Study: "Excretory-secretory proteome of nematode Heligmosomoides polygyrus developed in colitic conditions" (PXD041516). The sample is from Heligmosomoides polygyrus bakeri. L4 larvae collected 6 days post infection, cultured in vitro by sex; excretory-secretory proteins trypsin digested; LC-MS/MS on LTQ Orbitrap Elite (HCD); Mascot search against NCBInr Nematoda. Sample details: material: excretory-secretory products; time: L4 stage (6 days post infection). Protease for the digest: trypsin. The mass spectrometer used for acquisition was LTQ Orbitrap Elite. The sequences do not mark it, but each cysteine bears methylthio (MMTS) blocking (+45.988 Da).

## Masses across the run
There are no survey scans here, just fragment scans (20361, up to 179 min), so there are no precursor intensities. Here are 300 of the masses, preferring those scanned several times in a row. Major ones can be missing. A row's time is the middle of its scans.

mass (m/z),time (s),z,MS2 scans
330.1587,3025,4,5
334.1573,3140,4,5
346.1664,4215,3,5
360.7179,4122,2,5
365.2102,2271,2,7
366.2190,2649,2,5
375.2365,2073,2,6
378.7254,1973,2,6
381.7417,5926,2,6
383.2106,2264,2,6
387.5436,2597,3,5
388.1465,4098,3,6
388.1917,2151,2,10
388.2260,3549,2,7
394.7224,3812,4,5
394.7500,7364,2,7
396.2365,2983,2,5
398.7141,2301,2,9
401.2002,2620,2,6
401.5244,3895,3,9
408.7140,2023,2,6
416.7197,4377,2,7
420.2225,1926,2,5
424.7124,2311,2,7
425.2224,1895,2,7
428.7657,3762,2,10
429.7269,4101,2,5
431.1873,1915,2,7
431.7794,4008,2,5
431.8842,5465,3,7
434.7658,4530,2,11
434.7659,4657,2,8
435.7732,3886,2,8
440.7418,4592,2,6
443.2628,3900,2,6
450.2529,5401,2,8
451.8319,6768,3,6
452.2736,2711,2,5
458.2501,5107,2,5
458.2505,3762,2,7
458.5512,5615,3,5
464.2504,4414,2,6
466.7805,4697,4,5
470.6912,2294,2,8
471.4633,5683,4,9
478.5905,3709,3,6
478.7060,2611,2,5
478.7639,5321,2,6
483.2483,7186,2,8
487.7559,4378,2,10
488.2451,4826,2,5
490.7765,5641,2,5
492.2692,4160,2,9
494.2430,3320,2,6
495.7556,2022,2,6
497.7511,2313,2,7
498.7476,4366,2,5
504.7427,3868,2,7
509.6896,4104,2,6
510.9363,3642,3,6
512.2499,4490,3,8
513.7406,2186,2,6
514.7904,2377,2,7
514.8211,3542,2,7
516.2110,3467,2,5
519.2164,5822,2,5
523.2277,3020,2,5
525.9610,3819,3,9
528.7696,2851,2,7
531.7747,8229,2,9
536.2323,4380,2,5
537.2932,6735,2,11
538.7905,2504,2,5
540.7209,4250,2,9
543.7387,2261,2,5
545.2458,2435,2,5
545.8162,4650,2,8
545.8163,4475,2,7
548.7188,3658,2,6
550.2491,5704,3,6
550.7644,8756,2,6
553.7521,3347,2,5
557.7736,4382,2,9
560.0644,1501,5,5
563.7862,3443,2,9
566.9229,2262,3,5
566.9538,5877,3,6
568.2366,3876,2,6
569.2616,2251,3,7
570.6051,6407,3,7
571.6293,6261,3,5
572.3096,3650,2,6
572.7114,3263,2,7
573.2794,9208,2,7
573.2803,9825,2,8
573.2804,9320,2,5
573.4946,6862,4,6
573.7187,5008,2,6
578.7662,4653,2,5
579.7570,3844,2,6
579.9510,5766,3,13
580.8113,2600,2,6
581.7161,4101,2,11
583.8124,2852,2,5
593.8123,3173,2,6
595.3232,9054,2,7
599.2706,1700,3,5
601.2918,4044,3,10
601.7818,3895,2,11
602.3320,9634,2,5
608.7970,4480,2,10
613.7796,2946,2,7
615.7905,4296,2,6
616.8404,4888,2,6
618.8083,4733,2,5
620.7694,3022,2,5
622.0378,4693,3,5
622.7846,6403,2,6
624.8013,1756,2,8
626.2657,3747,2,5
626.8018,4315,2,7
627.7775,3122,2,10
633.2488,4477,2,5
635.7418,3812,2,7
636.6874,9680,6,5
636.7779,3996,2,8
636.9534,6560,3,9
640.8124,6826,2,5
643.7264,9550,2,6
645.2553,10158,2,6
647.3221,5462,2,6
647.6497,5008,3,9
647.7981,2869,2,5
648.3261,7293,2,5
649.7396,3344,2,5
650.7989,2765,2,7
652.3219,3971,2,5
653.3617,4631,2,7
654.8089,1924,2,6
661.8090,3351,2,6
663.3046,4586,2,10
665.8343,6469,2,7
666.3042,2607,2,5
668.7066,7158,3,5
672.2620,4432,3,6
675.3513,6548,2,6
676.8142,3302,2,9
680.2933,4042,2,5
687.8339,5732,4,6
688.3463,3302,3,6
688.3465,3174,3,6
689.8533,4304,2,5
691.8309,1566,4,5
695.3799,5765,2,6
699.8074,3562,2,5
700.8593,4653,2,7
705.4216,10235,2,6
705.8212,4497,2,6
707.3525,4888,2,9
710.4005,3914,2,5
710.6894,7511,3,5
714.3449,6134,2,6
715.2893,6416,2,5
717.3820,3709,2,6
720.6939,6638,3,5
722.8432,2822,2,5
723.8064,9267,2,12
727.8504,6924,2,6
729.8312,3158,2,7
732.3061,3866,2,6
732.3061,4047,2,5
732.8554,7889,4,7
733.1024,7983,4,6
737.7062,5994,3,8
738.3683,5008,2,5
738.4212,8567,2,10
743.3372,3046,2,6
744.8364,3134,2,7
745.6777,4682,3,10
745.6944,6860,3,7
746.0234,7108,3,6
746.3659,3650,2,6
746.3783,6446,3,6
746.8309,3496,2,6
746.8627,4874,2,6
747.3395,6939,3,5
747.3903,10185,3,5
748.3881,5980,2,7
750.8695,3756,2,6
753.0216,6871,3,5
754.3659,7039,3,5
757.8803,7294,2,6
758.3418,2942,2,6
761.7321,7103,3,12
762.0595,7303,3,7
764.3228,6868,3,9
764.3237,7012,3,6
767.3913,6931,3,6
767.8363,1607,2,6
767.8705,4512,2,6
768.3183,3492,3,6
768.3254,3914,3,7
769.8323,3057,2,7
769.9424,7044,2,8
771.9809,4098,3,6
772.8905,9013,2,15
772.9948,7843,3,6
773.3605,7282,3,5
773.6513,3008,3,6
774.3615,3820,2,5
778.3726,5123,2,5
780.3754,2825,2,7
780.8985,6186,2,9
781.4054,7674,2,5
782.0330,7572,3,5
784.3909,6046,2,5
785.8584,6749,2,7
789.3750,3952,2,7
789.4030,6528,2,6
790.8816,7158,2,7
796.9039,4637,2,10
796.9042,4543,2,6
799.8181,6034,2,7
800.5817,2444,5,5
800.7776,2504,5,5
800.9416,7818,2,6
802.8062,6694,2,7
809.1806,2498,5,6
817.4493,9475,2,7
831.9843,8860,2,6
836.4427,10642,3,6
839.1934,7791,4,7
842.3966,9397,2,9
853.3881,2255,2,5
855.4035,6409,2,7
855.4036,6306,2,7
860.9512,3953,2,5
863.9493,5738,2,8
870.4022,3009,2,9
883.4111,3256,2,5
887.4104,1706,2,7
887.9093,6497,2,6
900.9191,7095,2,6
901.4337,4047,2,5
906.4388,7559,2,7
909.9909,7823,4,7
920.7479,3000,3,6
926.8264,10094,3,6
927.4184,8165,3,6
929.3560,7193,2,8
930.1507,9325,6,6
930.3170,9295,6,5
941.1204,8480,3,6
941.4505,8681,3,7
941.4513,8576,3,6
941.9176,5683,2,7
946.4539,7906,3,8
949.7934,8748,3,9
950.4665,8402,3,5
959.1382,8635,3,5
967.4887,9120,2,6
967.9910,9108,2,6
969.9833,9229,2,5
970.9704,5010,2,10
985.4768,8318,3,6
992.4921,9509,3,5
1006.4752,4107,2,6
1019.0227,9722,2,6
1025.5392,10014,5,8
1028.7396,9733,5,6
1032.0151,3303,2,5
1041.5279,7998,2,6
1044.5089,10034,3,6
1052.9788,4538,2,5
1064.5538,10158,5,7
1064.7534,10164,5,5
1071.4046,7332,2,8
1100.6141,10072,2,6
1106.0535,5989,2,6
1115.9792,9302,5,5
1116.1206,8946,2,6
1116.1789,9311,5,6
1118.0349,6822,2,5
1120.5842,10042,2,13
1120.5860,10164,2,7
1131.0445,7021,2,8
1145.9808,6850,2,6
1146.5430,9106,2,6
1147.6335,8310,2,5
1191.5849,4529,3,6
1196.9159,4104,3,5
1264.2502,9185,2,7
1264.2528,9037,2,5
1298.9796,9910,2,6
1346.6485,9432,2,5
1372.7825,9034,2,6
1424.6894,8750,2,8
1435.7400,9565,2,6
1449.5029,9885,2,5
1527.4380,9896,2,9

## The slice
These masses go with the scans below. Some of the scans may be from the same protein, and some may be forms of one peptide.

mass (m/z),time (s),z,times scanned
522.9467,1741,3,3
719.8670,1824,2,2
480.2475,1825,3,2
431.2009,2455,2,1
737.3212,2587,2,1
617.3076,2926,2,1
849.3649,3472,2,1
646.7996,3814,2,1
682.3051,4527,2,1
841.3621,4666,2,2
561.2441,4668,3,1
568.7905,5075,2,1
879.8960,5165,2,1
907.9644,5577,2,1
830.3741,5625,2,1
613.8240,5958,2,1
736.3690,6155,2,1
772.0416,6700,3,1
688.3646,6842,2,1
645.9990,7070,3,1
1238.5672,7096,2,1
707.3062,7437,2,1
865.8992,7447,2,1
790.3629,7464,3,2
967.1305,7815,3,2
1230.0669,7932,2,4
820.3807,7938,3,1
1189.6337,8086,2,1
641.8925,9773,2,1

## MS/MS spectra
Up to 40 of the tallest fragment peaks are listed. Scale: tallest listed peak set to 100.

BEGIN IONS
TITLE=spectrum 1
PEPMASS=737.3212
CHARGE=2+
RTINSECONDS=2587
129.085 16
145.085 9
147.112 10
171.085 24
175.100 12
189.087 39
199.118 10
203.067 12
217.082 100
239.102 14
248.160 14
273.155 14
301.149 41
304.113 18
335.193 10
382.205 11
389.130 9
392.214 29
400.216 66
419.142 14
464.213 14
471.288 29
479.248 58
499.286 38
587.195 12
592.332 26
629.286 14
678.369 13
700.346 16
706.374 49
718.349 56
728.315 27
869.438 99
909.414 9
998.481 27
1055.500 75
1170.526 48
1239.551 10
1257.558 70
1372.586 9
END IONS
Annotated peaks:
| m/z | ion |
|---|---|
| 147.112 | y1 |
| 189.087 | a2 |
| 203.067 | int DS |
| 217.082 | b2 |
| 248.160 | y2 |
| 304.113 | b3 |
| 335.193 | y3 |
| 389.130 | int SN[Deamidated]GE |
| 392.214 | y4 |
| 419.142 | b4 |
| 479.248 | y5 |
| 587.195 | b6-H2O |
| 592.332 | y6 |
| 629.286 | y12++ |
| 706.374 | y7 |
| 728.315 | parent-H2O++ |
| 869.438 | y8 |
| 998.481 | y9 |
| 1055.500 | y10 |
| 1170.526 | y11 |
| 1239.551 | y12-H2O |
| 1257.558 | y12 |
| 1372.586 | y13 |
Proposed sequence: TDSN[Deamidated]GEYNLSGSTK [99%]

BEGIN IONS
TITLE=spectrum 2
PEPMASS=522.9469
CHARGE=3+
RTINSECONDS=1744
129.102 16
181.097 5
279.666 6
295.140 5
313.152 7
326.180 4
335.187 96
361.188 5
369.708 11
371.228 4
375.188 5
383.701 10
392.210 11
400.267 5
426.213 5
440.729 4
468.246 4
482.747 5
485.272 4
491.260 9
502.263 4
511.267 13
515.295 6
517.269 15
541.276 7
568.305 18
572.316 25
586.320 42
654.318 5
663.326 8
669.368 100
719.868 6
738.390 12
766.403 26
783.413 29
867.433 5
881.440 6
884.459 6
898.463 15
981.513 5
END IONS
Annotated peaks:
| m/z | ion |
|---|---|
| 129.102 | y1-H2O |
| 295.140 | int NTP-H2O |
| 313.152 | int NTP |
| 326.180 | y6-H2O++ |
| 335.187 | y6++ |
| 371.228 | b3 |
| 392.210 | y7++ |
| 400.267 | y3 |
| 426.213 | int PGDR |
| 440.729 | b8-H2O++ |
| 468.246 | b4-NH3 |
| 482.747 | y9-NH3++ |
| 485.272 | b4 |
| 491.260 | y9++ |
| 515.295 | y4 |
| 517.269 | parent-NH3+++ |
| 568.305 | b5-H2O |
| 572.316 | y5 |
| 586.320 | b5 |
| 654.318 | y12-H2O++ |
| 663.326 | y12++ |
| 669.368 | y6 |
| 719.868 | y13++ |
| 766.403 | b7-H2O |
| 783.413 | y7 |
| 867.433 | y8-NH3 |
| 881.440 | b8-NH3 |
| 884.459 | y8 |
| 898.463 | b8 |
| 981.513 | y9 |
Proposed sequence: KIENTPTNPGDRPK [99%]

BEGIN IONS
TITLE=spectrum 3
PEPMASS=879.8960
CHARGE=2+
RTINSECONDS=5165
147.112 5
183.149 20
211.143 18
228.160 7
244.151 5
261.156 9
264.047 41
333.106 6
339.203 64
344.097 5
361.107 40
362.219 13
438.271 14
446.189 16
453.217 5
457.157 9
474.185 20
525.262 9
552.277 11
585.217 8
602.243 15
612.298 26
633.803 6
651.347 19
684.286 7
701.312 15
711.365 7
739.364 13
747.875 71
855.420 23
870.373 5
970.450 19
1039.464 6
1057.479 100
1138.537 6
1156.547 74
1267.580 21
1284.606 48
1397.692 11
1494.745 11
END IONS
Annotated peaks:
| m/z | ion |
|---|---|
| 147.112 | y1 |
| 183.149 | int PL-CO |
| 211.143 | int PL |
| 261.156 | y2 |
| 264.047 | b2 |
| 333.106 | a3 |
| 339.203 | int PLQ |
| 438.271 | int PLQV |
| 446.189 | a4 |
| 457.157 | b4-NH3 |
| 474.185 | b4 |
| 525.262 | y4 |
| 585.217 | b5-NH3 |
| 602.243 | b5 |
| 612.298 | y5 |
| 633.803 | y12-H2O++ |
| 684.286 | b6-NH3 |
| 701.312 | b6 |
| 711.365 | y6 |
| 739.364 | y14-NH3++ |
| 747.875 | y14++ |
| 855.420 | y8 |
| 970.450 | y9 |
| 1039.464 | y10-H2O |
| 1057.479 | y10 |
| 1138.537 | y11-H2O |
| 1156.547 | y11 |
| 1267.580 | y12-NH3 |
| 1284.606 | y12 |
| 1397.692 | y13 |
| 1494.745 | y14 |
Proposed sequence: CNPLQVSDGSVSYTNK as its M+1 isotope [99%]

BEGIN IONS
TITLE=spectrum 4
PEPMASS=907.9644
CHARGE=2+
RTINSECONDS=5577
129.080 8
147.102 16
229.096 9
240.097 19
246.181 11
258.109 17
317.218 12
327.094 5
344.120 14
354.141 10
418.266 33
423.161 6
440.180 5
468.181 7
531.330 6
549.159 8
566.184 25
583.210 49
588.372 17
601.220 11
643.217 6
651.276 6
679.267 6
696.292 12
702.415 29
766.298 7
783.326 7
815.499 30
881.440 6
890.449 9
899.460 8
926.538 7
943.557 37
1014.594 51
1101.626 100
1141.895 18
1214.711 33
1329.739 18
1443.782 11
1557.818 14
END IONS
Annotated peaks:
| m/z | ion |
|---|---|
| 240.097 | b2-H2O |
| 246.181 | y2 |
| 258.109 | b2 |
| 317.218 | y3 |
| 344.120 | int NND |
| 354.141 | b3-H2O |
| 418.266 | y4 |
| 468.181 | b4-H2O |
| 583.210 | b5-H2O |
| 588.372 | y6 |
| 601.220 | b5 |
| 696.292 | b6-H2O |
| 702.415 | y7 |
| 783.326 | b7-H2O |
| 815.499 | y8 |
| 899.460 | parent-NH3++ |
| 926.538 | y9-NH3 |
| 943.557 | y9 |
| 1014.594 | y10 |
| 1101.626 | y11 |
| 1214.711 | y12 |
| 1329.739 | y13 |
| 1443.782 | y14 |
| 1557.818 | y15 |
Proposed sequence: EQNNDLSAQLNGITAVK [99%]

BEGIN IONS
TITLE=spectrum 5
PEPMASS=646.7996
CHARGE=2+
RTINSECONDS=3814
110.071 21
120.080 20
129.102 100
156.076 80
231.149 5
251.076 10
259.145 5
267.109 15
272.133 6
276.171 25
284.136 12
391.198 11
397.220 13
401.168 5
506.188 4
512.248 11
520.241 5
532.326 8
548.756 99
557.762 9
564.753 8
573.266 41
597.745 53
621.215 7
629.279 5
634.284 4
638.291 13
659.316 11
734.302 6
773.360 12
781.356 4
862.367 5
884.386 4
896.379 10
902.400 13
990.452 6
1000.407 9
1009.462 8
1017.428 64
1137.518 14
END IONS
Annotated peaks:
| m/z | ion |
|---|---|
| 110.071 | immonium H |
| 120.080 | immonium F |
| 156.076 | y1 |
| 259.145 | b2-NH3 |
| 267.109 | y2-NH3 |
| 276.171 | b2 |
| 284.136 | y2 |
| 391.198 | b3 |
| 397.220 | y3 |
| 506.188 | int DENF |
| 512.248 | y4 |
| 520.241 | b4 |
| 564.753 | y9-NH3++ |
| 573.266 | y9++ |
| 634.284 | b5 |
| 638.291 | parent-NH3++ |
| 659.316 | y5 |
| 773.360 | y6 |
| 781.356 | b6 |
| 884.386 | y7-H2O |
| 896.379 | b7 |
| 902.400 | y7 |
| 1000.407 | y8-NH3 |
| 1009.462 | b8 |
| 1017.428 | y8 |
| 1137.518 | b9 |
Proposed sequence: FKDENFDLQH [99%]

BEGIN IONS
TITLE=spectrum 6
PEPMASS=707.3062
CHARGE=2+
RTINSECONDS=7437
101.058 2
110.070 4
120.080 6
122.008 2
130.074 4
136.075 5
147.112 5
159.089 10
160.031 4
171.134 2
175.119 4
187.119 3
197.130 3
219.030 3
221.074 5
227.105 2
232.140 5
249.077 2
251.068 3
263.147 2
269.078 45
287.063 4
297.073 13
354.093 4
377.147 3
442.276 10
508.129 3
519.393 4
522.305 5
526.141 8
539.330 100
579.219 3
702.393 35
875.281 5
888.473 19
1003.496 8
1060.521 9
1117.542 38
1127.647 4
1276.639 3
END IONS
Annotated peaks:
| m/z | ion |
|---|---|
| 120.080 | immonium F |
| 122.008 | a1 |
| 136.075 | immonium Y |
| 159.089 | immonium W |
| 175.119 | y1 |
| 232.140 | y2 |
| 269.078 | a2 |
| 297.073 | b2 |
| 354.093 | b3 |
| 377.147 | int FGGD |
| 442.276 | y4 |
| 508.129 | b5-H2O |
| 522.305 | y5-NH3 |
| 526.141 | b5 |
| 539.330 | y5 |
| 702.393 | y6 |
| 875.281 | b7 |
| 888.473 | y7 |
| 1003.496 | y8 |
| 1060.521 | y9 |
| 1117.542 | y10 |
Proposed sequence: CFGGDWYPPLGR [99%]

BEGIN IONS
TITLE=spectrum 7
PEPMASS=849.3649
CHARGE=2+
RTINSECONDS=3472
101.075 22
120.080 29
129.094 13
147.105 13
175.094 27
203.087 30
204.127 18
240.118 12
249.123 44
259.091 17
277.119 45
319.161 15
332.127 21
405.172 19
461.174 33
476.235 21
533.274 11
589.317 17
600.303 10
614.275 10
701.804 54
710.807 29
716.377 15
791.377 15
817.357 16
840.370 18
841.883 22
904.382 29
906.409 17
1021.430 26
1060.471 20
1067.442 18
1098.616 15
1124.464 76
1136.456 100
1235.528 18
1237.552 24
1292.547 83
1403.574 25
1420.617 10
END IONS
Annotated peaks:
| m/z | ion |
|---|---|
| 203.087 | b2 |
| 319.161 | y3 |
| 332.127 | b3 |
| 461.174 | b4 |
| 817.357 | y7 |
| 904.382 | y8 |
| 1060.471 | y10-CH4SO |
| 1067.442 | y9 |
| 1124.464 | y10 |
| 1237.552 | y11 |
Proposed sequence: AMEELGYSDM[Oxidation]HVDGK [95%]
Likely co-fragmented peptide: FEQGVDDDSDLAEEK, 2+, precursor 848.86. Ions: b2 277.119, y4 476.235, y5 589.317, y7 791.377, y8 906.409, y9 1021.430, y10 1136.456, y11 1235.528, y12 1292.547

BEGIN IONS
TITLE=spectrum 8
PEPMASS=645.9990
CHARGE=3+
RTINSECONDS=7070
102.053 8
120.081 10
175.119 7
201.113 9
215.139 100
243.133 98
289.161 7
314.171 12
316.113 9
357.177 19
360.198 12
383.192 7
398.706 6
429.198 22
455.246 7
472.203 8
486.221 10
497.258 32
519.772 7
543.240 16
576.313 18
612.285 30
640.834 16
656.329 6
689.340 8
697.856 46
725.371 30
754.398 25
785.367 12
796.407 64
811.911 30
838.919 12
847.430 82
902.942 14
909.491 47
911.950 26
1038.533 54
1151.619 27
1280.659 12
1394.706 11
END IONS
Annotated peaks:
| m/z | ion |
|---|---|
| 175.119 | y1 |
| 215.139 | a2 |
| 243.133 | b2 |
| 289.161 | y2 |
| 314.171 | b3 |
| 316.113 | int EAD |
| 357.177 | int INE |
| 360.198 | y3 |
| 398.706 | y7++ |
| 429.198 | b4 |
| 455.246 | y8++ |
| 472.203 | int DINE |
| 486.221 | int NELE |
| 497.258 | y4 |
| 519.772 | y9++ |
| 576.313 | y10++ |
| 612.285 | y5 |
| 640.834 | y11++ |
| 656.329 | b6 |
| 689.340 | y12-NH3++ |
| 697.856 | y12++ |
| 725.371 | y6 |
| 754.398 | y13++ |
| 785.367 | b7 |
| 796.407 | y7 |
| 811.911 | y14++ |
| 838.919 | y15-NH3++ |
| 847.430 | y15++ |
| 902.942 | y16-H2O++ |
| 909.491 | y8 |
| 911.950 | y16++ |
| 1038.533 | y9 |
| 1151.619 | y10 |
| 1280.659 | y11 |
| 1394.706 | y12 |
Proposed sequence: LEADINELEIALDHANR [99%]

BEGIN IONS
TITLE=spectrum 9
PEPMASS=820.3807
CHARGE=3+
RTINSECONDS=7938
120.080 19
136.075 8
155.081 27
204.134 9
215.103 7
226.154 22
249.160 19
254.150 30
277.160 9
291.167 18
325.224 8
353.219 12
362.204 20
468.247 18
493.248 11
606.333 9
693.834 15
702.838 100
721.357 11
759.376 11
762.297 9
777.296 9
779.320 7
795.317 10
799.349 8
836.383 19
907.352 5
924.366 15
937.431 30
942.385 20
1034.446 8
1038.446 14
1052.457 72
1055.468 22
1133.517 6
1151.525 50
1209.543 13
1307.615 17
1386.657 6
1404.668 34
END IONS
Annotated peaks:
| m/z | ion |
|---|---|
| 120.080 | immonium F |
| 136.075 | immonium Y |
| 155.081 | int PG |
| 204.134 | y2 |
| 215.103 | int VD |
| 249.160 | a2 |
| 254.150 | int PGV |
| 291.167 | y3 |
| 353.219 | int PGVV |
| 362.204 | y4 |
| 468.247 | int PGVVD |
| 493.248 | y5 |
| 606.333 | y6 |
| 693.834 | y14-H2O++ |
| 702.838 | y14++ |
| 721.357 | y7 |
| 759.376 | y15++ |
| 795.317 | b7 |
| 836.383 | y8 |
| 924.366 | b8-H2O |
| 937.431 | y9 |
| 942.385 | b8 |
| 1034.446 | y10-H2O |
| 1038.446 | b9-NH3 |
| 1052.457 | y10 |
| 1055.468 | b9 |
| 1133.517 | y11-H2O |
| 1151.525 | y11 |
| 1209.543 | b11 |
| 1307.615 | y13 |
| 1386.657 | y14-H2O |
| 1404.668 | y14 |
Proposed sequence: LYDSDNSFLPGVVDTDDLMASGK [99%]

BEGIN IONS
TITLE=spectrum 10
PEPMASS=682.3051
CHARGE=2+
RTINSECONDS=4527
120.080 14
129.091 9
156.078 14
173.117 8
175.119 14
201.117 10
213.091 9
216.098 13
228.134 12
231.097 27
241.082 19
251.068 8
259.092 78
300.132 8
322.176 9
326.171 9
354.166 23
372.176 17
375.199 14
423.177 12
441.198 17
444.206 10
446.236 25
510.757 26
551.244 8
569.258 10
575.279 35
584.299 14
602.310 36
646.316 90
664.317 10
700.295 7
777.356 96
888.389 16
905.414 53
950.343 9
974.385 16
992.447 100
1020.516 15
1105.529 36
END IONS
Annotated peaks:
| m/z | ion |
|---|---|
| 175.119 | y1 |
| 216.098 | int SQ |
| 231.097 | a2 |
| 241.082 | b2-H2O |
| 259.092 | b2 |
| 354.166 | b3-H2O |
| 372.176 | b3 |
| 375.199 | y3 |
| 441.198 | b4-H2O |
| 444.206 | y8-H2O++ |
| 446.236 | y4 |
| 569.258 | b5-H2O |
| 575.279 | y5 |
| 646.316 | y6 |
| 700.295 | b6-H2O |
| 777.356 | y7 |
| 888.389 | y8-NH3 |
| 905.414 | y8 |
| 992.447 | y9 |
| 1105.529 | y10 |
Proposed sequence: EELSQMAEAAER [90%]

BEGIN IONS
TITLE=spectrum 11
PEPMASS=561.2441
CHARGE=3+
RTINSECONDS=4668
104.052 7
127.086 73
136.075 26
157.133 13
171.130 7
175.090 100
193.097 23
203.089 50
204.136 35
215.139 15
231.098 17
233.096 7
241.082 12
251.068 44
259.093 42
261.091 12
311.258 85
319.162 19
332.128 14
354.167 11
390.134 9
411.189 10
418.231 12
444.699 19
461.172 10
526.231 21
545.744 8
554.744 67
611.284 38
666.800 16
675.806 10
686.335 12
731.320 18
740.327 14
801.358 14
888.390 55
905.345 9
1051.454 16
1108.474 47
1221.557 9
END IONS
Against scan 7, this peptide measures about 16.00 Da lighter. The peaks in common include scan 7's b3, b4 and y3. Moved by the same mass: scan 7's y7 to 801.358, y8 to 888.390, y9 to 1051.454, y10 to 1108.474, y11 to 1221.557.
Annotated peaks:
| m/z | ion |
|---|---|
| 104.052 | immonium M |
| 136.075 | immonium Y |
| 175.090 | a2 |
| 204.136 | y2 |
| 231.098 | int EE-CO |
| 233.096 | int ME-CO |
| 241.082 | int EE-H2O |
| 259.093 | int EE |
| 261.091 | int ME |
| 319.162 | y3 |
| 332.128 | b3 |
| 390.134 | int MEE |
| 418.231 | y4 |
| 444.699 | y8++ |
| 461.172 | b4 |
| 526.231 | y9++ |
| 554.744 | y10++ |
| 611.284 | y11++ |
| 666.800 | y12-H2O++ |
| 675.806 | y12++ |
| 686.335 | y6 |
| 731.320 | y13-H2O++ |
| 740.327 | y13++ |
| 801.358 | y7 |
| 888.390 | y8 |
| 1051.454 | y9 |
| 1108.474 | y10 |
| 1221.557 | y11 |
Proposed sequence: AMEELGYSDMHVDGK [99%]

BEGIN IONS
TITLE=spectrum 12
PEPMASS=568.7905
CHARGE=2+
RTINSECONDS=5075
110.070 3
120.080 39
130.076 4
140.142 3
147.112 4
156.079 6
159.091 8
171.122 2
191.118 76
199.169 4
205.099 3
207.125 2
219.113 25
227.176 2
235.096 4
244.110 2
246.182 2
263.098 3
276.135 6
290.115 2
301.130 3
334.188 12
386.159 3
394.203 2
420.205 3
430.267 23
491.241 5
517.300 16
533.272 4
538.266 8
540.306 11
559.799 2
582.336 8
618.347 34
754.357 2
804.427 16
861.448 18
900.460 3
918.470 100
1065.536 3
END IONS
Annotated peaks:
| m/z | ion |
|---|---|
| 120.080 | immonium F |
| 147.112 | y1 |
| 159.091 | immonium W |
| 191.118 | a2 |
| 205.099 | int FG |
| 219.113 | b2 |
| 244.110 | int GW |
| 246.182 | y2 |
| 276.135 | b3 |
| 301.130 | int GGW |
| 394.203 | y7-NH3++ |
| 430.267 | y4 |
| 517.300 | y5 |
| 533.272 | y10++ |
| 618.347 | y6 |
| 804.427 | y7 |
| 861.448 | y8 |
| 900.460 | y9-H2O |
| 918.470 | y9 |
| 1065.536 | y10 |
Proposed sequence: AFGGWTSPSVK [99%]

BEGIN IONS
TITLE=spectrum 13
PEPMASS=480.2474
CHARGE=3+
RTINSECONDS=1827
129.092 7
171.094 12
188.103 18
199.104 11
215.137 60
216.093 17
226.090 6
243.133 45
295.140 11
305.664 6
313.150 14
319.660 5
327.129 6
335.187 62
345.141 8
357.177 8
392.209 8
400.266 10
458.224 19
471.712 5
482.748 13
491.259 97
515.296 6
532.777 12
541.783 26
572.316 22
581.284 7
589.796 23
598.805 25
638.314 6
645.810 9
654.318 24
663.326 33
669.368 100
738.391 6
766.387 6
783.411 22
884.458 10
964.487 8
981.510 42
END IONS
Against scan 2, the neutral mass is about 128.10 Da lighter. Shared peaks include that scan's y6, y6++, y7, y7++, y8, y9, y9++ and y12++. Shifted by that mass: that scan's b3 to 243.133 (b2 here), b4 to 357.177 (b3 here), b5 to 458.224 (b4 here).
Annotated peaks:
| m/z | ion |
|---|---|
| 215.137 | a2 |
| 243.133 | b2 |
| 295.140 | int NTP-H2O |
| 313.150 | int NTP |
| 327.129 | int ENT-H2O |
| 335.187 | y6++ |
| 345.141 | int ENT |
| 357.177 | b3 |
| 392.209 | y7++ |
| 400.266 | y3 |
| 458.224 | b4 |
| 482.748 | y9-NH3++ |
| 491.259 | y9++ |
| 515.296 | y4 |
| 532.777 | y10-H2O++ |
| 541.783 | y10++ |
| 572.316 | y5 |
| 589.796 | y11-H2O++ |
| 598.805 | y11++ |
| 638.314 | b6-H2O |
| 654.318 | y12-H2O++ |
| 663.326 | y12++ |
| 669.368 | y6 |
| 766.387 | y7-NH3 |
| 783.411 | y7 |
| 884.458 | y8 |
| 964.487 | y9-NH3 |
| 981.510 | y9 |
Proposed sequence: IENTPTNPGDRPK [99%]

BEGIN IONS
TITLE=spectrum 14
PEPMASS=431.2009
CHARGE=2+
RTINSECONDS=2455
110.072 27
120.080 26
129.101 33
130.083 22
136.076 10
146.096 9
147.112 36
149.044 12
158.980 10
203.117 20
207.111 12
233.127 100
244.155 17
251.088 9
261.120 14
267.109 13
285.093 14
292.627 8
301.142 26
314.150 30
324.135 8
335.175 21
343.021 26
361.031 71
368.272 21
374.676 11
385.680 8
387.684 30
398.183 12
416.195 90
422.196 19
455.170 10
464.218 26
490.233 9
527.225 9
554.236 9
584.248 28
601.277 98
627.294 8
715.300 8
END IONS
Annotated peaks:
| m/z | ion |
|---|---|
| 110.072 | immonium H |
| 129.101 | y1-H2O |
| 147.112 | y1 |
| 233.127 | a2 |
| 292.627 | b5++ |
| 301.142 | y5++ |
| 398.183 | b3 |
| 422.196 | parent-H2O++ |
| 455.170 | int HGEM |
| 464.218 | y4 |
| 584.248 | b5 |
| 601.277 | y5 |
| 715.300 | b6 |
Proposed sequence: LM[Oxidation]HGEMK [70%]; alternatively LHM[Oxidation]GEMK [5%]

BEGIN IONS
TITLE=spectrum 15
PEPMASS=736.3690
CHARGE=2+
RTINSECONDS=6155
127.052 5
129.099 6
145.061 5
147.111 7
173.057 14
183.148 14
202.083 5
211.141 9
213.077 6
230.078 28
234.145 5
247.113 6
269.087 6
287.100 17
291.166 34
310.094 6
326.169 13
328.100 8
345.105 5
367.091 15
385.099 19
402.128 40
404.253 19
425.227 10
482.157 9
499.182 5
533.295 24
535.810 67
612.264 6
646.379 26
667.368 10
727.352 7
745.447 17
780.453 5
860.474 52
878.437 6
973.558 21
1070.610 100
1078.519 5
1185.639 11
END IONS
Annotated peaks:
| m/z | ion |
|---|---|
| 145.061 | a2 |
| 147.111 | y1 |
| 173.057 | b2 |
| 202.083 | int DN-CO |
| 230.078 | int DN |
| 234.145 | y2 |
| 269.087 | b3-H2O |
| 287.100 | b3 |
| 291.166 | y3 |
| 326.169 | int DPI |
| 345.105 | int DND |
| 385.099 | b4-NH3 |
| 402.128 | b4 |
| 404.253 | y4 |
| 482.157 | b5-NH3 |
| 499.182 | b5 |
| 533.295 | y5 |
| 535.810 | y10++ |
| 612.264 | b6 |
| 646.379 | y6 |
| 667.368 | int PIDVIE |
| 745.447 | y7 |
| 860.474 | y8 |
| 973.558 | y9 |
| 1070.610 | y10 |
| 1185.639 | y11 |
Proposed sequence: GDNDPIDVIEIGSK [99%]

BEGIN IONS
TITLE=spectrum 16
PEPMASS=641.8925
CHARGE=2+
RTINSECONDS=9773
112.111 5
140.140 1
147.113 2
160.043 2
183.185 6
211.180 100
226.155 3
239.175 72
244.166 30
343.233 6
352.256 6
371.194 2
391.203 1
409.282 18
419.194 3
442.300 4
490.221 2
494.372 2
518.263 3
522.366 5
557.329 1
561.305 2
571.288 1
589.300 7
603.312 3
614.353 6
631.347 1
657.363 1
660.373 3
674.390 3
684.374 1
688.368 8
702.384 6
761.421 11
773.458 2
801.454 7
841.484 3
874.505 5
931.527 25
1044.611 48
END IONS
Annotated peaks:
| m/z | ion |
|---|---|
| 112.111 | a1 |
| 147.113 | y1 |
| 211.180 | a2 |
| 226.155 | y2-H2O |
| 239.175 | b2 |
| 244.166 | y2 |
| 343.233 | y3 |
| 352.256 | b3 |
| 371.194 | int GDVV |
| 409.282 | b4 |
| 419.194 | int FGDV |
| 442.300 | y4 |
| 494.372 | a5 |
| 522.366 | b5 |
| 557.329 | y5 |
| 614.353 | y6 |
| 761.421 | y7 |
| 841.484 | b8 |
| 874.505 | y8 |
| 931.527 | y9 |
| 1044.611 | y10 |
Proposed sequence: [Delta:H(2)C(2)]-IVIGLFGDVVPK [85%]

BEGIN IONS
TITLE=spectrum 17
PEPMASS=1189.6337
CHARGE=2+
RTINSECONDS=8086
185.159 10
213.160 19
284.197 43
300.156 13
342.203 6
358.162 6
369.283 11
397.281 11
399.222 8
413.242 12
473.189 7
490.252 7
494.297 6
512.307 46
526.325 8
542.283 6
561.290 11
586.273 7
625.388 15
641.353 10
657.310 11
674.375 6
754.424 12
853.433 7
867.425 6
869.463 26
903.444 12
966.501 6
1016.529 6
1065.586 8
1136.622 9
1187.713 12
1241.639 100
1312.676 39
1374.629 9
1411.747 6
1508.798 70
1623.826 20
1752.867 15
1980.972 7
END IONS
Annotated peaks:
| m/z | ion |
|---|---|
| 213.160 | b2 |
| 284.197 | b3 |
| 300.156 | int AID |
| 342.203 | int IDI |
| 358.162 | int DIE |
| 397.281 | b4 |
| 399.222 | int VAID |
| 413.242 | int AIDI |
| 473.189 | int DIED |
| 490.252 | y4 |
| 494.297 | b5-H2O |
| 512.307 | b5 |
| 561.290 | y5 |
| 625.388 | b6 |
| 674.375 | y6 |
| 869.463 | b8 |
| 903.444 | y8 |
| 1016.529 | y9 |
| 1065.586 | b10 |
| 1136.622 | b11 |
| 1241.639 | y11 |
| 1312.676 | y12 |
| 1411.747 | y13 |
| 1508.798 | y14 |
| 1623.826 | y15 |
| 1752.867 | y16 |
| 1980.972 | y18 |
Proposed sequence: LVAIDIEDPVAPQINDIADVEK as its M+1 isotope [99%]

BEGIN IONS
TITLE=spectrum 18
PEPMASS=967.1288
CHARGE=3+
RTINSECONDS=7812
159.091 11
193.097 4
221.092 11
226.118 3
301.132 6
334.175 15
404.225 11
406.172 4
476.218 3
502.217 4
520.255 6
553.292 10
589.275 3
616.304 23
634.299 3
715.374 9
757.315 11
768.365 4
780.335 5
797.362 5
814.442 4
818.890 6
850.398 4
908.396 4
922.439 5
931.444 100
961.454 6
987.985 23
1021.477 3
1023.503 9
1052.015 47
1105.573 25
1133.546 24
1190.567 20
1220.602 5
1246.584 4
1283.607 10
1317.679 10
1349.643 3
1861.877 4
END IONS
Annotated peaks:
| m/z | ion |
|---|---|
| 159.091 | immonium W |
| 193.097 | a2 |
| 221.092 | b2 |
| 226.118 | int PQ |
| 301.132 | int WN |
| 334.175 | b3 |
| 404.225 | y4 |
| 406.172 | int NYGA |
| 520.255 | b4 |
| 553.292 | y11++ |
| 616.304 | y6 |
| 634.299 | b5 |
| 715.374 | y7 |
| 757.315 | int PQTWED |
| 768.365 | y14++ |
| 780.335 | b6-NH3 |
| 797.362 | b6 |
| 814.442 | y8 |
| 818.890 | y15++ |
| 908.396 | b8-NH3 |
| 922.439 | y17-H2O++ |
| 931.444 | y17++ |
| 961.454 | parent-NH3+++ |
| 987.985 | y18++ |
| 1021.477 | b9-NH3 |
| 1023.503 | y19++ |
| 1052.015 | y20++ |
| 1105.573 | y11 |
| 1133.546 | y21++ |
| 1190.567 | y22++ |
| 1220.602 | y12 |
| 1246.584 | b11-NH3 |
| 1283.607 | y23++ |
| 1349.643 | y13 |
| 1861.877 | y17 |
Proposed sequence: GYIWNYGALPQTWEDPGHVVPDTGAR [99%]

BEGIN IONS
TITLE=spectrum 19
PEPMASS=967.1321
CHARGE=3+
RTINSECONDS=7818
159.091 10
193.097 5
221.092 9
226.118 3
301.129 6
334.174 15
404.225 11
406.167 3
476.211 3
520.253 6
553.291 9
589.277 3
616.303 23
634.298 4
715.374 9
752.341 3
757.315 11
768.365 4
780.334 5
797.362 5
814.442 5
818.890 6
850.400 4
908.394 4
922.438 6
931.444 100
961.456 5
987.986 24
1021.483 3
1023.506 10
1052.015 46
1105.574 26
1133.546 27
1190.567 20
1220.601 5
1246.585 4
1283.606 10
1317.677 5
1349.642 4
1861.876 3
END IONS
Same precursor as scan 18 and at about the same time. The peaks in common include scan 18's y17, y17++, y18++, y19++, y20++, y21++, y22++ and y23++.
Annotated peaks:
| m/z | ion |
|---|---|
| 159.091 | immonium W |
| 193.097 | a2 |
| 221.092 | b2 |
| 226.118 | int PQ |
| 301.129 | int WN |
| 334.174 | b3 |
| 404.225 | y4 |
| 520.253 | b4 |
| 553.291 | y11++ |
| 616.303 | y6 |
| 634.298 | b5 |
| 715.374 | y7 |
| 757.315 | int PQTWED |
| 768.365 | y14++ |
| 780.334 | b6-NH3 |
| 797.362 | b6 |
| 814.442 | y8 |
| 818.890 | y15++ |
| 908.394 | b8-NH3 |
| 922.438 | y17-H2O++ |
| 931.444 | y17++ |
| 961.456 | parent-NH3+++ |
| 987.986 | y18++ |
| 1021.483 | b9-NH3 |
| 1023.506 | y19++ |
| 1052.015 | y20++ |
| 1105.574 | y11 |
| 1133.546 | y21++ |
| 1190.567 | y22++ |
| 1220.601 | y12 |
| 1246.585 | b11-NH3 |
| 1283.606 | y23++ |
| 1349.642 | y13 |
| 1861.876 | y17 |
Proposed sequence: GYIWNYGALPQTWEDPGHVVPDTGAR [99%]

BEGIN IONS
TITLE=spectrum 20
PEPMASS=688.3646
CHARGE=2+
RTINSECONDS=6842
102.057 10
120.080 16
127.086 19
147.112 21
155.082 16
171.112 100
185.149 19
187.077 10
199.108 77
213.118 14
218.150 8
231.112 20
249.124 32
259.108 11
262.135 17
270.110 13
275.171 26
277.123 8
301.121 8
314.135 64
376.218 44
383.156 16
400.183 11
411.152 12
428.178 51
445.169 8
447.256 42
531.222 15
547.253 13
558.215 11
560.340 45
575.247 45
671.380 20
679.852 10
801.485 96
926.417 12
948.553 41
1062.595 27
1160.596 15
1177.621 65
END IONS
Annotated peaks:
| m/z | ion |
|---|---|
| 120.080 | immonium F |
| 147.112 | y1 |
| 171.112 | a2 |
| 199.108 | b2 |
| 218.150 | y2 |
| 275.171 | y3 |
| 314.135 | b3 |
| 376.218 | y4 |
| 400.183 | a4 |
| 411.152 | b4-NH3 |
| 428.178 | b4 |
| 447.256 | y5 |
| 547.253 | a5 |
| 558.215 | b5-NH3 |
| 560.340 | y6 |
| 575.247 | b5 |
| 679.852 | parent-NH3++ |
| 801.485 | y8 |
| 948.553 | y9 |
| 1062.595 | y10 |
| 1160.596 | y11-NH3 |
| 1177.621 | y11 |
Proposed sequence: [Delta:H(2)C(2)]-TADNFLQLATGAK [60%]

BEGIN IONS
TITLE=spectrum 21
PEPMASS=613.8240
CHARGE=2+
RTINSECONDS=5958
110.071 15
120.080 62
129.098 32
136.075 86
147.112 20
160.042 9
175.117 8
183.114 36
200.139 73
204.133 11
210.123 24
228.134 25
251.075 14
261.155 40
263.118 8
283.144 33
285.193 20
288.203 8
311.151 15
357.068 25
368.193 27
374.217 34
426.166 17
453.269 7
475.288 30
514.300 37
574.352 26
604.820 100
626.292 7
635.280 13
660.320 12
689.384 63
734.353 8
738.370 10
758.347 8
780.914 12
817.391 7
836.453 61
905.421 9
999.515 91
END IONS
Annotated peaks:
| m/z | ion |
|---|---|
| 120.080 | immonium F |
| 136.075 | immonium Y |
| 147.112 | y1 |
| 200.139 | a2 |
| 204.133 | y2 |
| 210.123 | b2-H2O |
| 228.134 | b2 |
| 261.155 | y3 |
| 426.166 | int YFD |
| 475.288 | y5 |
| 574.352 | y6 |
| 604.820 | parent-H2O++ |
| 635.280 | b5-H2O |
| 689.384 | y7 |
| 734.353 | b6-H2O |
| 836.453 | y8 |
| 999.515 | y9 |
Proposed sequence: QVYFDVTIGGK [99%]

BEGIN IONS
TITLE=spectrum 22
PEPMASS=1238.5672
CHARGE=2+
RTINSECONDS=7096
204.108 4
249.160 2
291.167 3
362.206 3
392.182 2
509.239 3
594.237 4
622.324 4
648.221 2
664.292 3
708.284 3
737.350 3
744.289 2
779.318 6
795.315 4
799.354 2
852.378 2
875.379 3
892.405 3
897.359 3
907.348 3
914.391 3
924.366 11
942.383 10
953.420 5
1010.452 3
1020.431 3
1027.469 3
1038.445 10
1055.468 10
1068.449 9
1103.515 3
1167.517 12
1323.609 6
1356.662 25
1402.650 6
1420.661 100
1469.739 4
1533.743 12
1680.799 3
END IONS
Annotated peaks:
| m/z | ion |
|---|---|
| 249.160 | a2 |
| 291.167 | y3 |
| 362.206 | y4 |
| 392.182 | b3 |
| 509.239 | y5 |
| 594.237 | b5 |
| 622.324 | y6 |
| 708.284 | b6 |
| 737.350 | y7 |
| 795.315 | b7 |
| 852.378 | y8 |
| 914.391 | a8 |
| 924.366 | b8-H2O |
| 942.383 | b8 |
| 953.420 | y9 |
| 1027.469 | a9 |
| 1038.445 | b9-NH3 |
| 1055.468 | b9 |
| 1068.449 | y10 |
| 1103.515 | y11-CH4SO |
| 1167.517 | y11 |
| 1323.609 | y13 |
| 1356.662 | y14-CH4SO |
| 1402.650 | y14-H2O |
| 1420.661 | y14 |
| 1469.739 | y15-CH4SO |
| 1533.743 | y15 |
| 1680.799 | y16 |
Proposed sequence: LYDSDNSFLPGVVDTDDLM[Oxidation]ASGK as its M+1 isotope [99%]

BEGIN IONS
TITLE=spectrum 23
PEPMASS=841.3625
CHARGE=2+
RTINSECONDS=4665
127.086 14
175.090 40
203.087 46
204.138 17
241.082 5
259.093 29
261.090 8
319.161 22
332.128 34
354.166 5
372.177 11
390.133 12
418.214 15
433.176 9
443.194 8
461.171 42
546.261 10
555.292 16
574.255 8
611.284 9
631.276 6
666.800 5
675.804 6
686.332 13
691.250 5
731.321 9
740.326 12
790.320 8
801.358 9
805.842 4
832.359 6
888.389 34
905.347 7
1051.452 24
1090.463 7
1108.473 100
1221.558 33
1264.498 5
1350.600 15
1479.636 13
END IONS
The same neutral mass as scan 11, at another charge and at about the same time. The peaks in common include scan 11's y7, y8, y9, y10, y11, y11++, y12++ and y13++.
Annotated peaks:
| m/z | ion |
|---|---|
| 175.090 | a2 |
| 203.087 | b2 |
| 241.082 | int EE-H2O |
| 259.093 | int EE |
| 261.090 | int ME |
| 319.161 | y3 |
| 332.128 | b3 |
| 354.166 | int EEL-H2O |
| 372.177 | int EEL |
| 390.133 | int MEE |
| 433.176 | a4 |
| 461.171 | b4 |
| 546.261 | a5 |
| 555.292 | y5 |
| 574.255 | b5 |
| 611.284 | y11++ |
| 631.276 | b6 |
| 666.800 | y12-H2O++ |
| 675.804 | y12++ |
| 686.332 | y6 |
| 731.321 | y13-H2O++ |
| 740.326 | y13++ |
| 801.358 | y7 |
| 805.842 | y14++ |
| 832.359 | parent-H2O++ |
| 888.389 | y8 |
| 1051.452 | y9 |
| 1090.463 | y10-H2O |
| 1108.473 | y10 |
| 1221.558 | y11 |
| 1264.498 | b11 |
| 1350.600 | y12 |
| 1479.636 | y13 |
Proposed sequence: AMEELGYSDMHVDGK [99%]

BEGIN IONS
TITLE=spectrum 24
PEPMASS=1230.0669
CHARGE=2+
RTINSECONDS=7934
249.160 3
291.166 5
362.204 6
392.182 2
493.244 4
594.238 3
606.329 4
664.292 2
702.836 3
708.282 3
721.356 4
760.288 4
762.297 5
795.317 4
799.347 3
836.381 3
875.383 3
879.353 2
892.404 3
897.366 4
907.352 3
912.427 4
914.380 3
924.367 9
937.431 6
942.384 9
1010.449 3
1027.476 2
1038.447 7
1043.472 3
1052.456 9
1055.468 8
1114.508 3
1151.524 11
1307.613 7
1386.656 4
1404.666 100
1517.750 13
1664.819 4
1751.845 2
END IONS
Same neutral mass as scan 9, at another charge and at about the same time. The peaks in common include that scan's y7, y8, y9, y10, y11, y13, y14 and y14++.
Annotated peaks:
| m/z | ion |
|---|---|
| 249.160 | a2 |
| 291.166 | y3 |
| 362.204 | y4 |
| 392.182 | b3 |
| 493.244 | y5 |
| 594.238 | b5 |
| 606.329 | y6 |
| 702.836 | y14++ |
| 708.282 | b6 |
| 721.356 | y7 |
| 795.317 | b7 |
| 836.381 | y8 |
| 924.367 | b8-H2O |
| 937.431 | y9 |
| 942.384 | b8 |
| 1027.476 | a9 |
| 1038.447 | b9-NH3 |
| 1052.456 | y10 |
| 1055.468 | b9 |
| 1151.524 | y11 |
| 1307.613 | y13 |
| 1386.656 | y14-H2O |
| 1404.666 | y14 |
| 1517.750 | y15 |
| 1664.819 | y16 |
| 1751.845 | y17 |
Proposed sequence: LYDSDNSFLPGVVDTDDLMASGK [99%]

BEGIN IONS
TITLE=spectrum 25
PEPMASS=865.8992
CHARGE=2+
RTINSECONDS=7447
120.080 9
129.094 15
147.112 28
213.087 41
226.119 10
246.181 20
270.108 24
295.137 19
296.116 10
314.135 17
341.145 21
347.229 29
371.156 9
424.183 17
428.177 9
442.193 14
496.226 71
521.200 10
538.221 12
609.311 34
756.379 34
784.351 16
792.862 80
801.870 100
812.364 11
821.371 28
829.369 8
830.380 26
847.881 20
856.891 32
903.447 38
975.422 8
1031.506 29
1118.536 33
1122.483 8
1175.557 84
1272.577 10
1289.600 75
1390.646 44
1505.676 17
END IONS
Annotated peaks:
| m/z | ion |
|---|---|
| 120.080 | immonium F |
| 147.112 | y1 |
| 213.087 | int PD |
| 226.119 | b3 |
| 246.181 | y2 |
| 270.108 | int GPD |
| 314.135 | int PDT |
| 341.145 | b4 |
| 347.229 | y3 |
| 371.156 | int GPDT |
| 424.183 | b5-H2O |
| 428.177 | int PDTN |
| 442.193 | b5 |
| 496.226 | y4 |
| 538.221 | b6-H2O |
| 609.311 | y5 |
| 756.379 | y6 |
| 792.862 | y14-H2O++ |
| 801.870 | y14++ |
| 821.371 | y15-H2O++ |
| 830.380 | y15++ |
| 856.891 | parent-H2O++ |
| 903.447 | y7 |
| 975.422 | b10 |
| 1031.506 | y8 |
| 1118.536 | y9 |
| 1122.483 | b11 |
| 1175.557 | y10 |
| 1272.577 | y11-NH3 |
| 1289.600 | y11 |
| 1390.646 | y12 |
| 1505.676 | y13 |
Proposed sequence: AGPDTNGSQFFICTVK [99%]

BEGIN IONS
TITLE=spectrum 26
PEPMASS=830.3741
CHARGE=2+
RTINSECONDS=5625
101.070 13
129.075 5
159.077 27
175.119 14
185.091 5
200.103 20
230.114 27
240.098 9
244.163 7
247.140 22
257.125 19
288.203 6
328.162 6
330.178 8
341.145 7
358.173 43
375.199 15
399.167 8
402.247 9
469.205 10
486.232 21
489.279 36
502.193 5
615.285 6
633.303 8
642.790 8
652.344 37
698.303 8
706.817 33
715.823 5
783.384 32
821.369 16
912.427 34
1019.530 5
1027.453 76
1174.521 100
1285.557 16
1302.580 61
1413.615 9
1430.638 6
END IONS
Annotated peaks:
| m/z | ion |
|---|---|
| 101.070 | immonium Q |
| 159.077 | b2 |
| 175.119 | y1 |
| 200.103 | int AQ |
| 230.114 | b3 |
| 257.125 | int QQ |
| 288.203 | y2 |
| 328.162 | int AQQ |
| 330.178 | a4 |
| 341.145 | b4-NH3 |
| 358.173 | b4 |
| 402.247 | y3 |
| 469.205 | b5-NH3 |
| 486.232 | b5 |
| 489.279 | y4 |
| 615.285 | b6-H2O |
| 633.303 | b6 |
| 642.790 | y10-H2O++ |
| 652.344 | y5 |
| 706.817 | y11-H2O++ |
| 715.823 | y11++ |
| 783.384 | y6 |
| 821.369 | parent-H2O++ |
| 912.427 | y7 |
| 1027.453 | y8 |
| 1174.521 | y9 |
| 1285.557 | y10-NH3 |
| 1302.580 | y10 |
| 1413.615 | y11-NH3 |
| 1430.638 | y11 |
Proposed sequence: TGAQQFDEMYSNLR [99%]

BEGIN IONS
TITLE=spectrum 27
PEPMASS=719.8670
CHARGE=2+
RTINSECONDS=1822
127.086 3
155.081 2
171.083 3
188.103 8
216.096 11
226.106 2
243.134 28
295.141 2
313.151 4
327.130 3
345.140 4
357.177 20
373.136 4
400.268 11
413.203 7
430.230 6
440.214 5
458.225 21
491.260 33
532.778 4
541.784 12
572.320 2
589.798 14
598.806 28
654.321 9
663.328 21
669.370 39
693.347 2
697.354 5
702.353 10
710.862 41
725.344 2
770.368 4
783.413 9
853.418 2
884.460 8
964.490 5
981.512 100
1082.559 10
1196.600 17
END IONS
The same neutral mass as scan 13, at another charge and at about the same time. Shared peaks include that scan's y6, y7, y8, y9, y9++, y10++, y11++ and y12++.
Annotated peaks:
| m/z | ion |
|---|---|
| 127.086 | int PG-CO |
| 155.081 | int PG |
| 243.134 | b2 |
| 295.141 | int NTP-H2O |
| 313.151 | int NTP |
| 327.130 | int ENT-H2O |
| 345.140 | int ENT |
| 357.177 | b3 |
| 400.268 | y3 |
| 430.230 | a4 |
| 440.214 | b4-H2O |
| 458.225 | b4 |
| 491.260 | y9++ |
| 532.778 | y10-H2O++ |
| 541.784 | y10++ |
| 572.320 | y5 |
| 589.798 | y11-H2O++ |
| 598.806 | y11++ |
| 654.321 | y12-H2O++ |
| 663.328 | y12++ |
| 669.370 | y6 |
| 710.862 | parent-H2O++ |
| 770.368 | b7 |
| 783.413 | y7 |
| 884.460 | y8 |
| 964.490 | y9-NH3 |
| 981.512 | y9 |
| 1082.559 | y10 |
| 1196.600 | y11 |
Proposed sequence: IENTPTNPGDRPK [99%]

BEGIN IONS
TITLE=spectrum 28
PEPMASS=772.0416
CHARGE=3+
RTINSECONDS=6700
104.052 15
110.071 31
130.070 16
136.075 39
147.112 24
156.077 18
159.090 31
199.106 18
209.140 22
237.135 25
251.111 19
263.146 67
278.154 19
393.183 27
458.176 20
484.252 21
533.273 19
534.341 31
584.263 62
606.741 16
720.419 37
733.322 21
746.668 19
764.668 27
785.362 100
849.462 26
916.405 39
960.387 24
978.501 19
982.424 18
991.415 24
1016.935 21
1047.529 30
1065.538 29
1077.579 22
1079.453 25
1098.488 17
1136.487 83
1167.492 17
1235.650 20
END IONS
Annotated peaks:
| m/z | ion |
|---|---|
| 104.052 | immonium M |
| 110.071 | immonium H |
| 136.075 | immonium Y |
| 147.112 | y1 |
| 159.090 | immonium W |
| 209.140 | a2 |
| 237.135 | b2 |
| 393.183 | y3 |
| 533.273 | b9++ |
| 534.341 | b5 |
| 720.419 | b6 |
| 733.322 | y13++ |
| 785.362 | y7 |
| 849.462 | b7 |
| 916.405 | y8 |
| 978.501 | b8 |
| 1047.529 | b9-H2O |
| 1065.538 | b9 |
| 1079.453 | y9 |
| 1136.487 | y10 |
| 1235.650 | b11 |
Proposed sequence: HVILAWEESIGYMPGHTMDK [99%]

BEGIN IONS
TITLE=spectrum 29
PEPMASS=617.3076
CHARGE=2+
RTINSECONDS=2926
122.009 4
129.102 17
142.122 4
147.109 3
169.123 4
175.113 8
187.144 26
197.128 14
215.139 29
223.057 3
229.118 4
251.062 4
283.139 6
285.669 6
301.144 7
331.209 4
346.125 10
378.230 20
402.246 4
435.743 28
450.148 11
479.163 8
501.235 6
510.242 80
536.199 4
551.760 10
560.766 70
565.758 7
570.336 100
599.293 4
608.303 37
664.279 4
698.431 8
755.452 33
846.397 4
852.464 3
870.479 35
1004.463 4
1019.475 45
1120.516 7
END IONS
Annotated peaks:
| m/z | ion |
|---|---|
| 187.144 | a2 |
| 197.128 | b2-H2O |
| 215.139 | b2 |
| 285.669 | y6++ |
| 331.209 | y3 |
| 346.125 | b3-H2O |
| 378.230 | y8++ |
| 402.246 | y4 |
| 435.743 | y9++ |
| 450.148 | int CN[Deamidated]GK |
| 479.163 | b4 |
| 510.242 | y10++ |
| 551.760 | y11-H2O++ |
| 560.766 | y11++ |
| 570.336 | y6 |
| 608.303 | parent-H2O++ |
| 664.279 | b6 |
| 698.431 | y7 |
| 755.452 | y8 |
| 870.479 | y9 |
| 1019.475 | y10 |
| 1120.516 | y11 |
Proposed sequence: LTCN[Deamidated]GKPAAGVR [99%]

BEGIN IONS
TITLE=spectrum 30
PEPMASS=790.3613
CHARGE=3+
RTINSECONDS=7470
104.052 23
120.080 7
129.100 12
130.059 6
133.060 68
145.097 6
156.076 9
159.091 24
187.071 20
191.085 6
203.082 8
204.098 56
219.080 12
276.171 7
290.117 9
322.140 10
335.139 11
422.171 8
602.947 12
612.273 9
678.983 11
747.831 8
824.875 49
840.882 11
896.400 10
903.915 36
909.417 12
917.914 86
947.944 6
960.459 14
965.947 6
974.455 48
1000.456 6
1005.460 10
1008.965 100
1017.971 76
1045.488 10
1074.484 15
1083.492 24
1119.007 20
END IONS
Annotated peaks:
| m/z | ion |
|---|---|
| 104.052 | immonium M |
| 120.080 | immonium F |
| 133.060 | y1 |
| 159.091 | immonium W |
| 187.071 | y2-NH3 |
| 191.085 | int SM-CO |
| 204.098 | y2 |
| 219.080 | int SM |
| 276.171 | b2 |
| 290.117 | int SMA |
| 335.139 | y3 |
| 422.171 | y4 |
| 747.831 | b12++ |
| 824.875 | b14++ |
| 917.914 | b15++ |
| 965.947 | b16-NH3++ |
| 974.455 | b16++ |
| 1008.965 | b17-H2O++ |
| 1017.971 | b17++ |
| 1074.484 | b18-H2O++ |
| 1083.492 | b18++ |
| 1119.007 | b19++ |
Proposed sequence: FKDENFDLQHYGPGWLSMAN [90%]

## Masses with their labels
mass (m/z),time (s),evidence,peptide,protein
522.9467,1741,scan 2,KIENTPTNPGDRPK,Peptidyl-prolyl cis-trans isomerase (A0A183G9Q2)
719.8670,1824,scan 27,IENTPTNPGDRPK,Peptidyl-prolyl cis-trans isomerase (A0A183G9Q2)
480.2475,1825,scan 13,IENTPTNPGDRPK,Peptidyl-prolyl cis-trans isomerase (A0A183G9Q2)
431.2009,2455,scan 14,LM[Oxidation]HGEMK (uncertain),-
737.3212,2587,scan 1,TDSN[Deamidated]GEYNLSGSTK,Transthyretin-like family protein (A0A183FSN3)
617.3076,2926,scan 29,LTCN[Deamidated]GKPAAGVR,Transthyretin-like family protein (A0A183FSN3)
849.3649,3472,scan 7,AMEELGYSDM[Oxidation]HVDGK,Sushi domain-containing protein (A0A3P8FZW2)
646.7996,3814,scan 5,FKDENFDLQH,Peptidyl-prolyl cis-trans isomerase (A0A183G9Q2)
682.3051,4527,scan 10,EELSQMAEAAER,Myosin-3 (A0A183FTG3)
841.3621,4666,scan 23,AMEELGYSDMHVDGK,Sushi domain-containing protein (A0A3P8FZW2)
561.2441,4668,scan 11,AMEELGYSDMHVDGK,Sushi domain-containing protein (A0A3P8FZW2)
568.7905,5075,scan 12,AFGGWTSPSVK,lys-3
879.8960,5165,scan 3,CNPLQVSDGSVSYTNK as its M+1 isotope,Sushi domain-containing protein (A0A3P8FZW2)
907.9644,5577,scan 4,EQNNDLSAQLNGITAVK,Myosin-3 (A0A183FTG3)
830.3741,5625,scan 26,TGAQQFDEMYSNLR,lys-3
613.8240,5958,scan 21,QVYFDVTIGGK,Peptidyl-prolyl cis-trans isomerase (A0A183G9Q2)
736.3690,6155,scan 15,GDNDPIDVIEIGSK,inorganic diphosphatase (A0A183FPE2)
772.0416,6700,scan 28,HVILAWEESIGYMPGHTMDK,PGM_PMM_III domain-containing protein (A0A183F5T6)
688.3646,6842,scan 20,[Delta:H(2)C(2)]-TADNFLQLATGAK (uncertain),"Peptidyl-prolyl cis-trans isomerase (A0A183G9Q2), if the peptide is right"
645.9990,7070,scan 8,LEADINELEIALDHANR,Myosin-3 (A0A183FTG3)
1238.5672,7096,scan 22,LYDSDNSFLPGVVDTDDLM[Oxidation]ASGK as its M+1 isotope,Transthyretin-like family protein (A0A183FSN3)
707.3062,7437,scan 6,CFGGDWYPPLGR,Sushi domain-containing protein (A0A3P8FZW2)
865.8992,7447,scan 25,AGPDTNGSQFFICTVK,Peptidyl-prolyl cis-trans isomerase (A0A183G9Q2)
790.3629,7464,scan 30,FKDENFDLQHYGPGWLSMAN,Peptidyl-prolyl cis-trans isomerase (A0A183G9Q2)
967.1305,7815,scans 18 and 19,GYIWNYGALPQTWEDPGHVVPDTGAR,inorganic diphosphatase (A0A183FPE2)
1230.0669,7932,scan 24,LYDSDNSFLPGVVDTDDLMASGK,Transthyretin-like family protein (A0A183FSN3)
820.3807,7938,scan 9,LYDSDNSFLPGVVDTDDLMASGK,Transthyretin-like family protein (A0A183FSN3)
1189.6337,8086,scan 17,LVAIDIEDPVAPQINDIADVEK as its M+1 isotope,inorganic diphosphatase (A0A183FPE2)
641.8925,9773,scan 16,[Delta:H(2)C(2)]-IVIGLFGDVVPK,Peptidyl-prolyl cis-trans isomerase (A0A183G9Q2)

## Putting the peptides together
- Scans 1, 9, 22, 24 and 29: 3 peptides of Transthyretin-like family protein (HPBE_LOCUS10974, A0A183FSN3). These scans cover residues 31-42 and 45-81 of its 146 residues.
- Scans 2, 5, 13, 16, 21, 25, 27 and 30: 7 peptides of Peptidyl-prolyl cis-trans isomerase (HPBE_LOCUS18682, A0A183G9Q2). These scans cover residues 27-37, 64-75, 127-162 and 185-198 of its 224 residues. Scan 20 may belong here too.
- Scans 3, 6, 7, 11 and 23: 3 peptides of Sushi domain-containing protein (HPBE_LOCUS21300, A0A3P8FZW2). These scans cover residues 72-86, 214-225 and 230-245 of its 372 residues.
- Scans 4, 8 and 10: 3 peptides of Myosin-3 (HPBE_LOCUS11362, A0A183FTG3). These scans cover residues 1677-1693, 1745-1756 and 1770-1786 of its 2017 residues.
- Scans 12 and 26: 2 peptides of Lysozyme-3 (lys-3, G3C8W3). These scans cover residues 104-117 and 207-217 of its 274 residues.
- Scans 15, 17, 18 and 19: 3 peptides of inorganic diphosphatase (A0A183FPE2). These scans cover residues 55-94 and 122-143 of its 206 residues.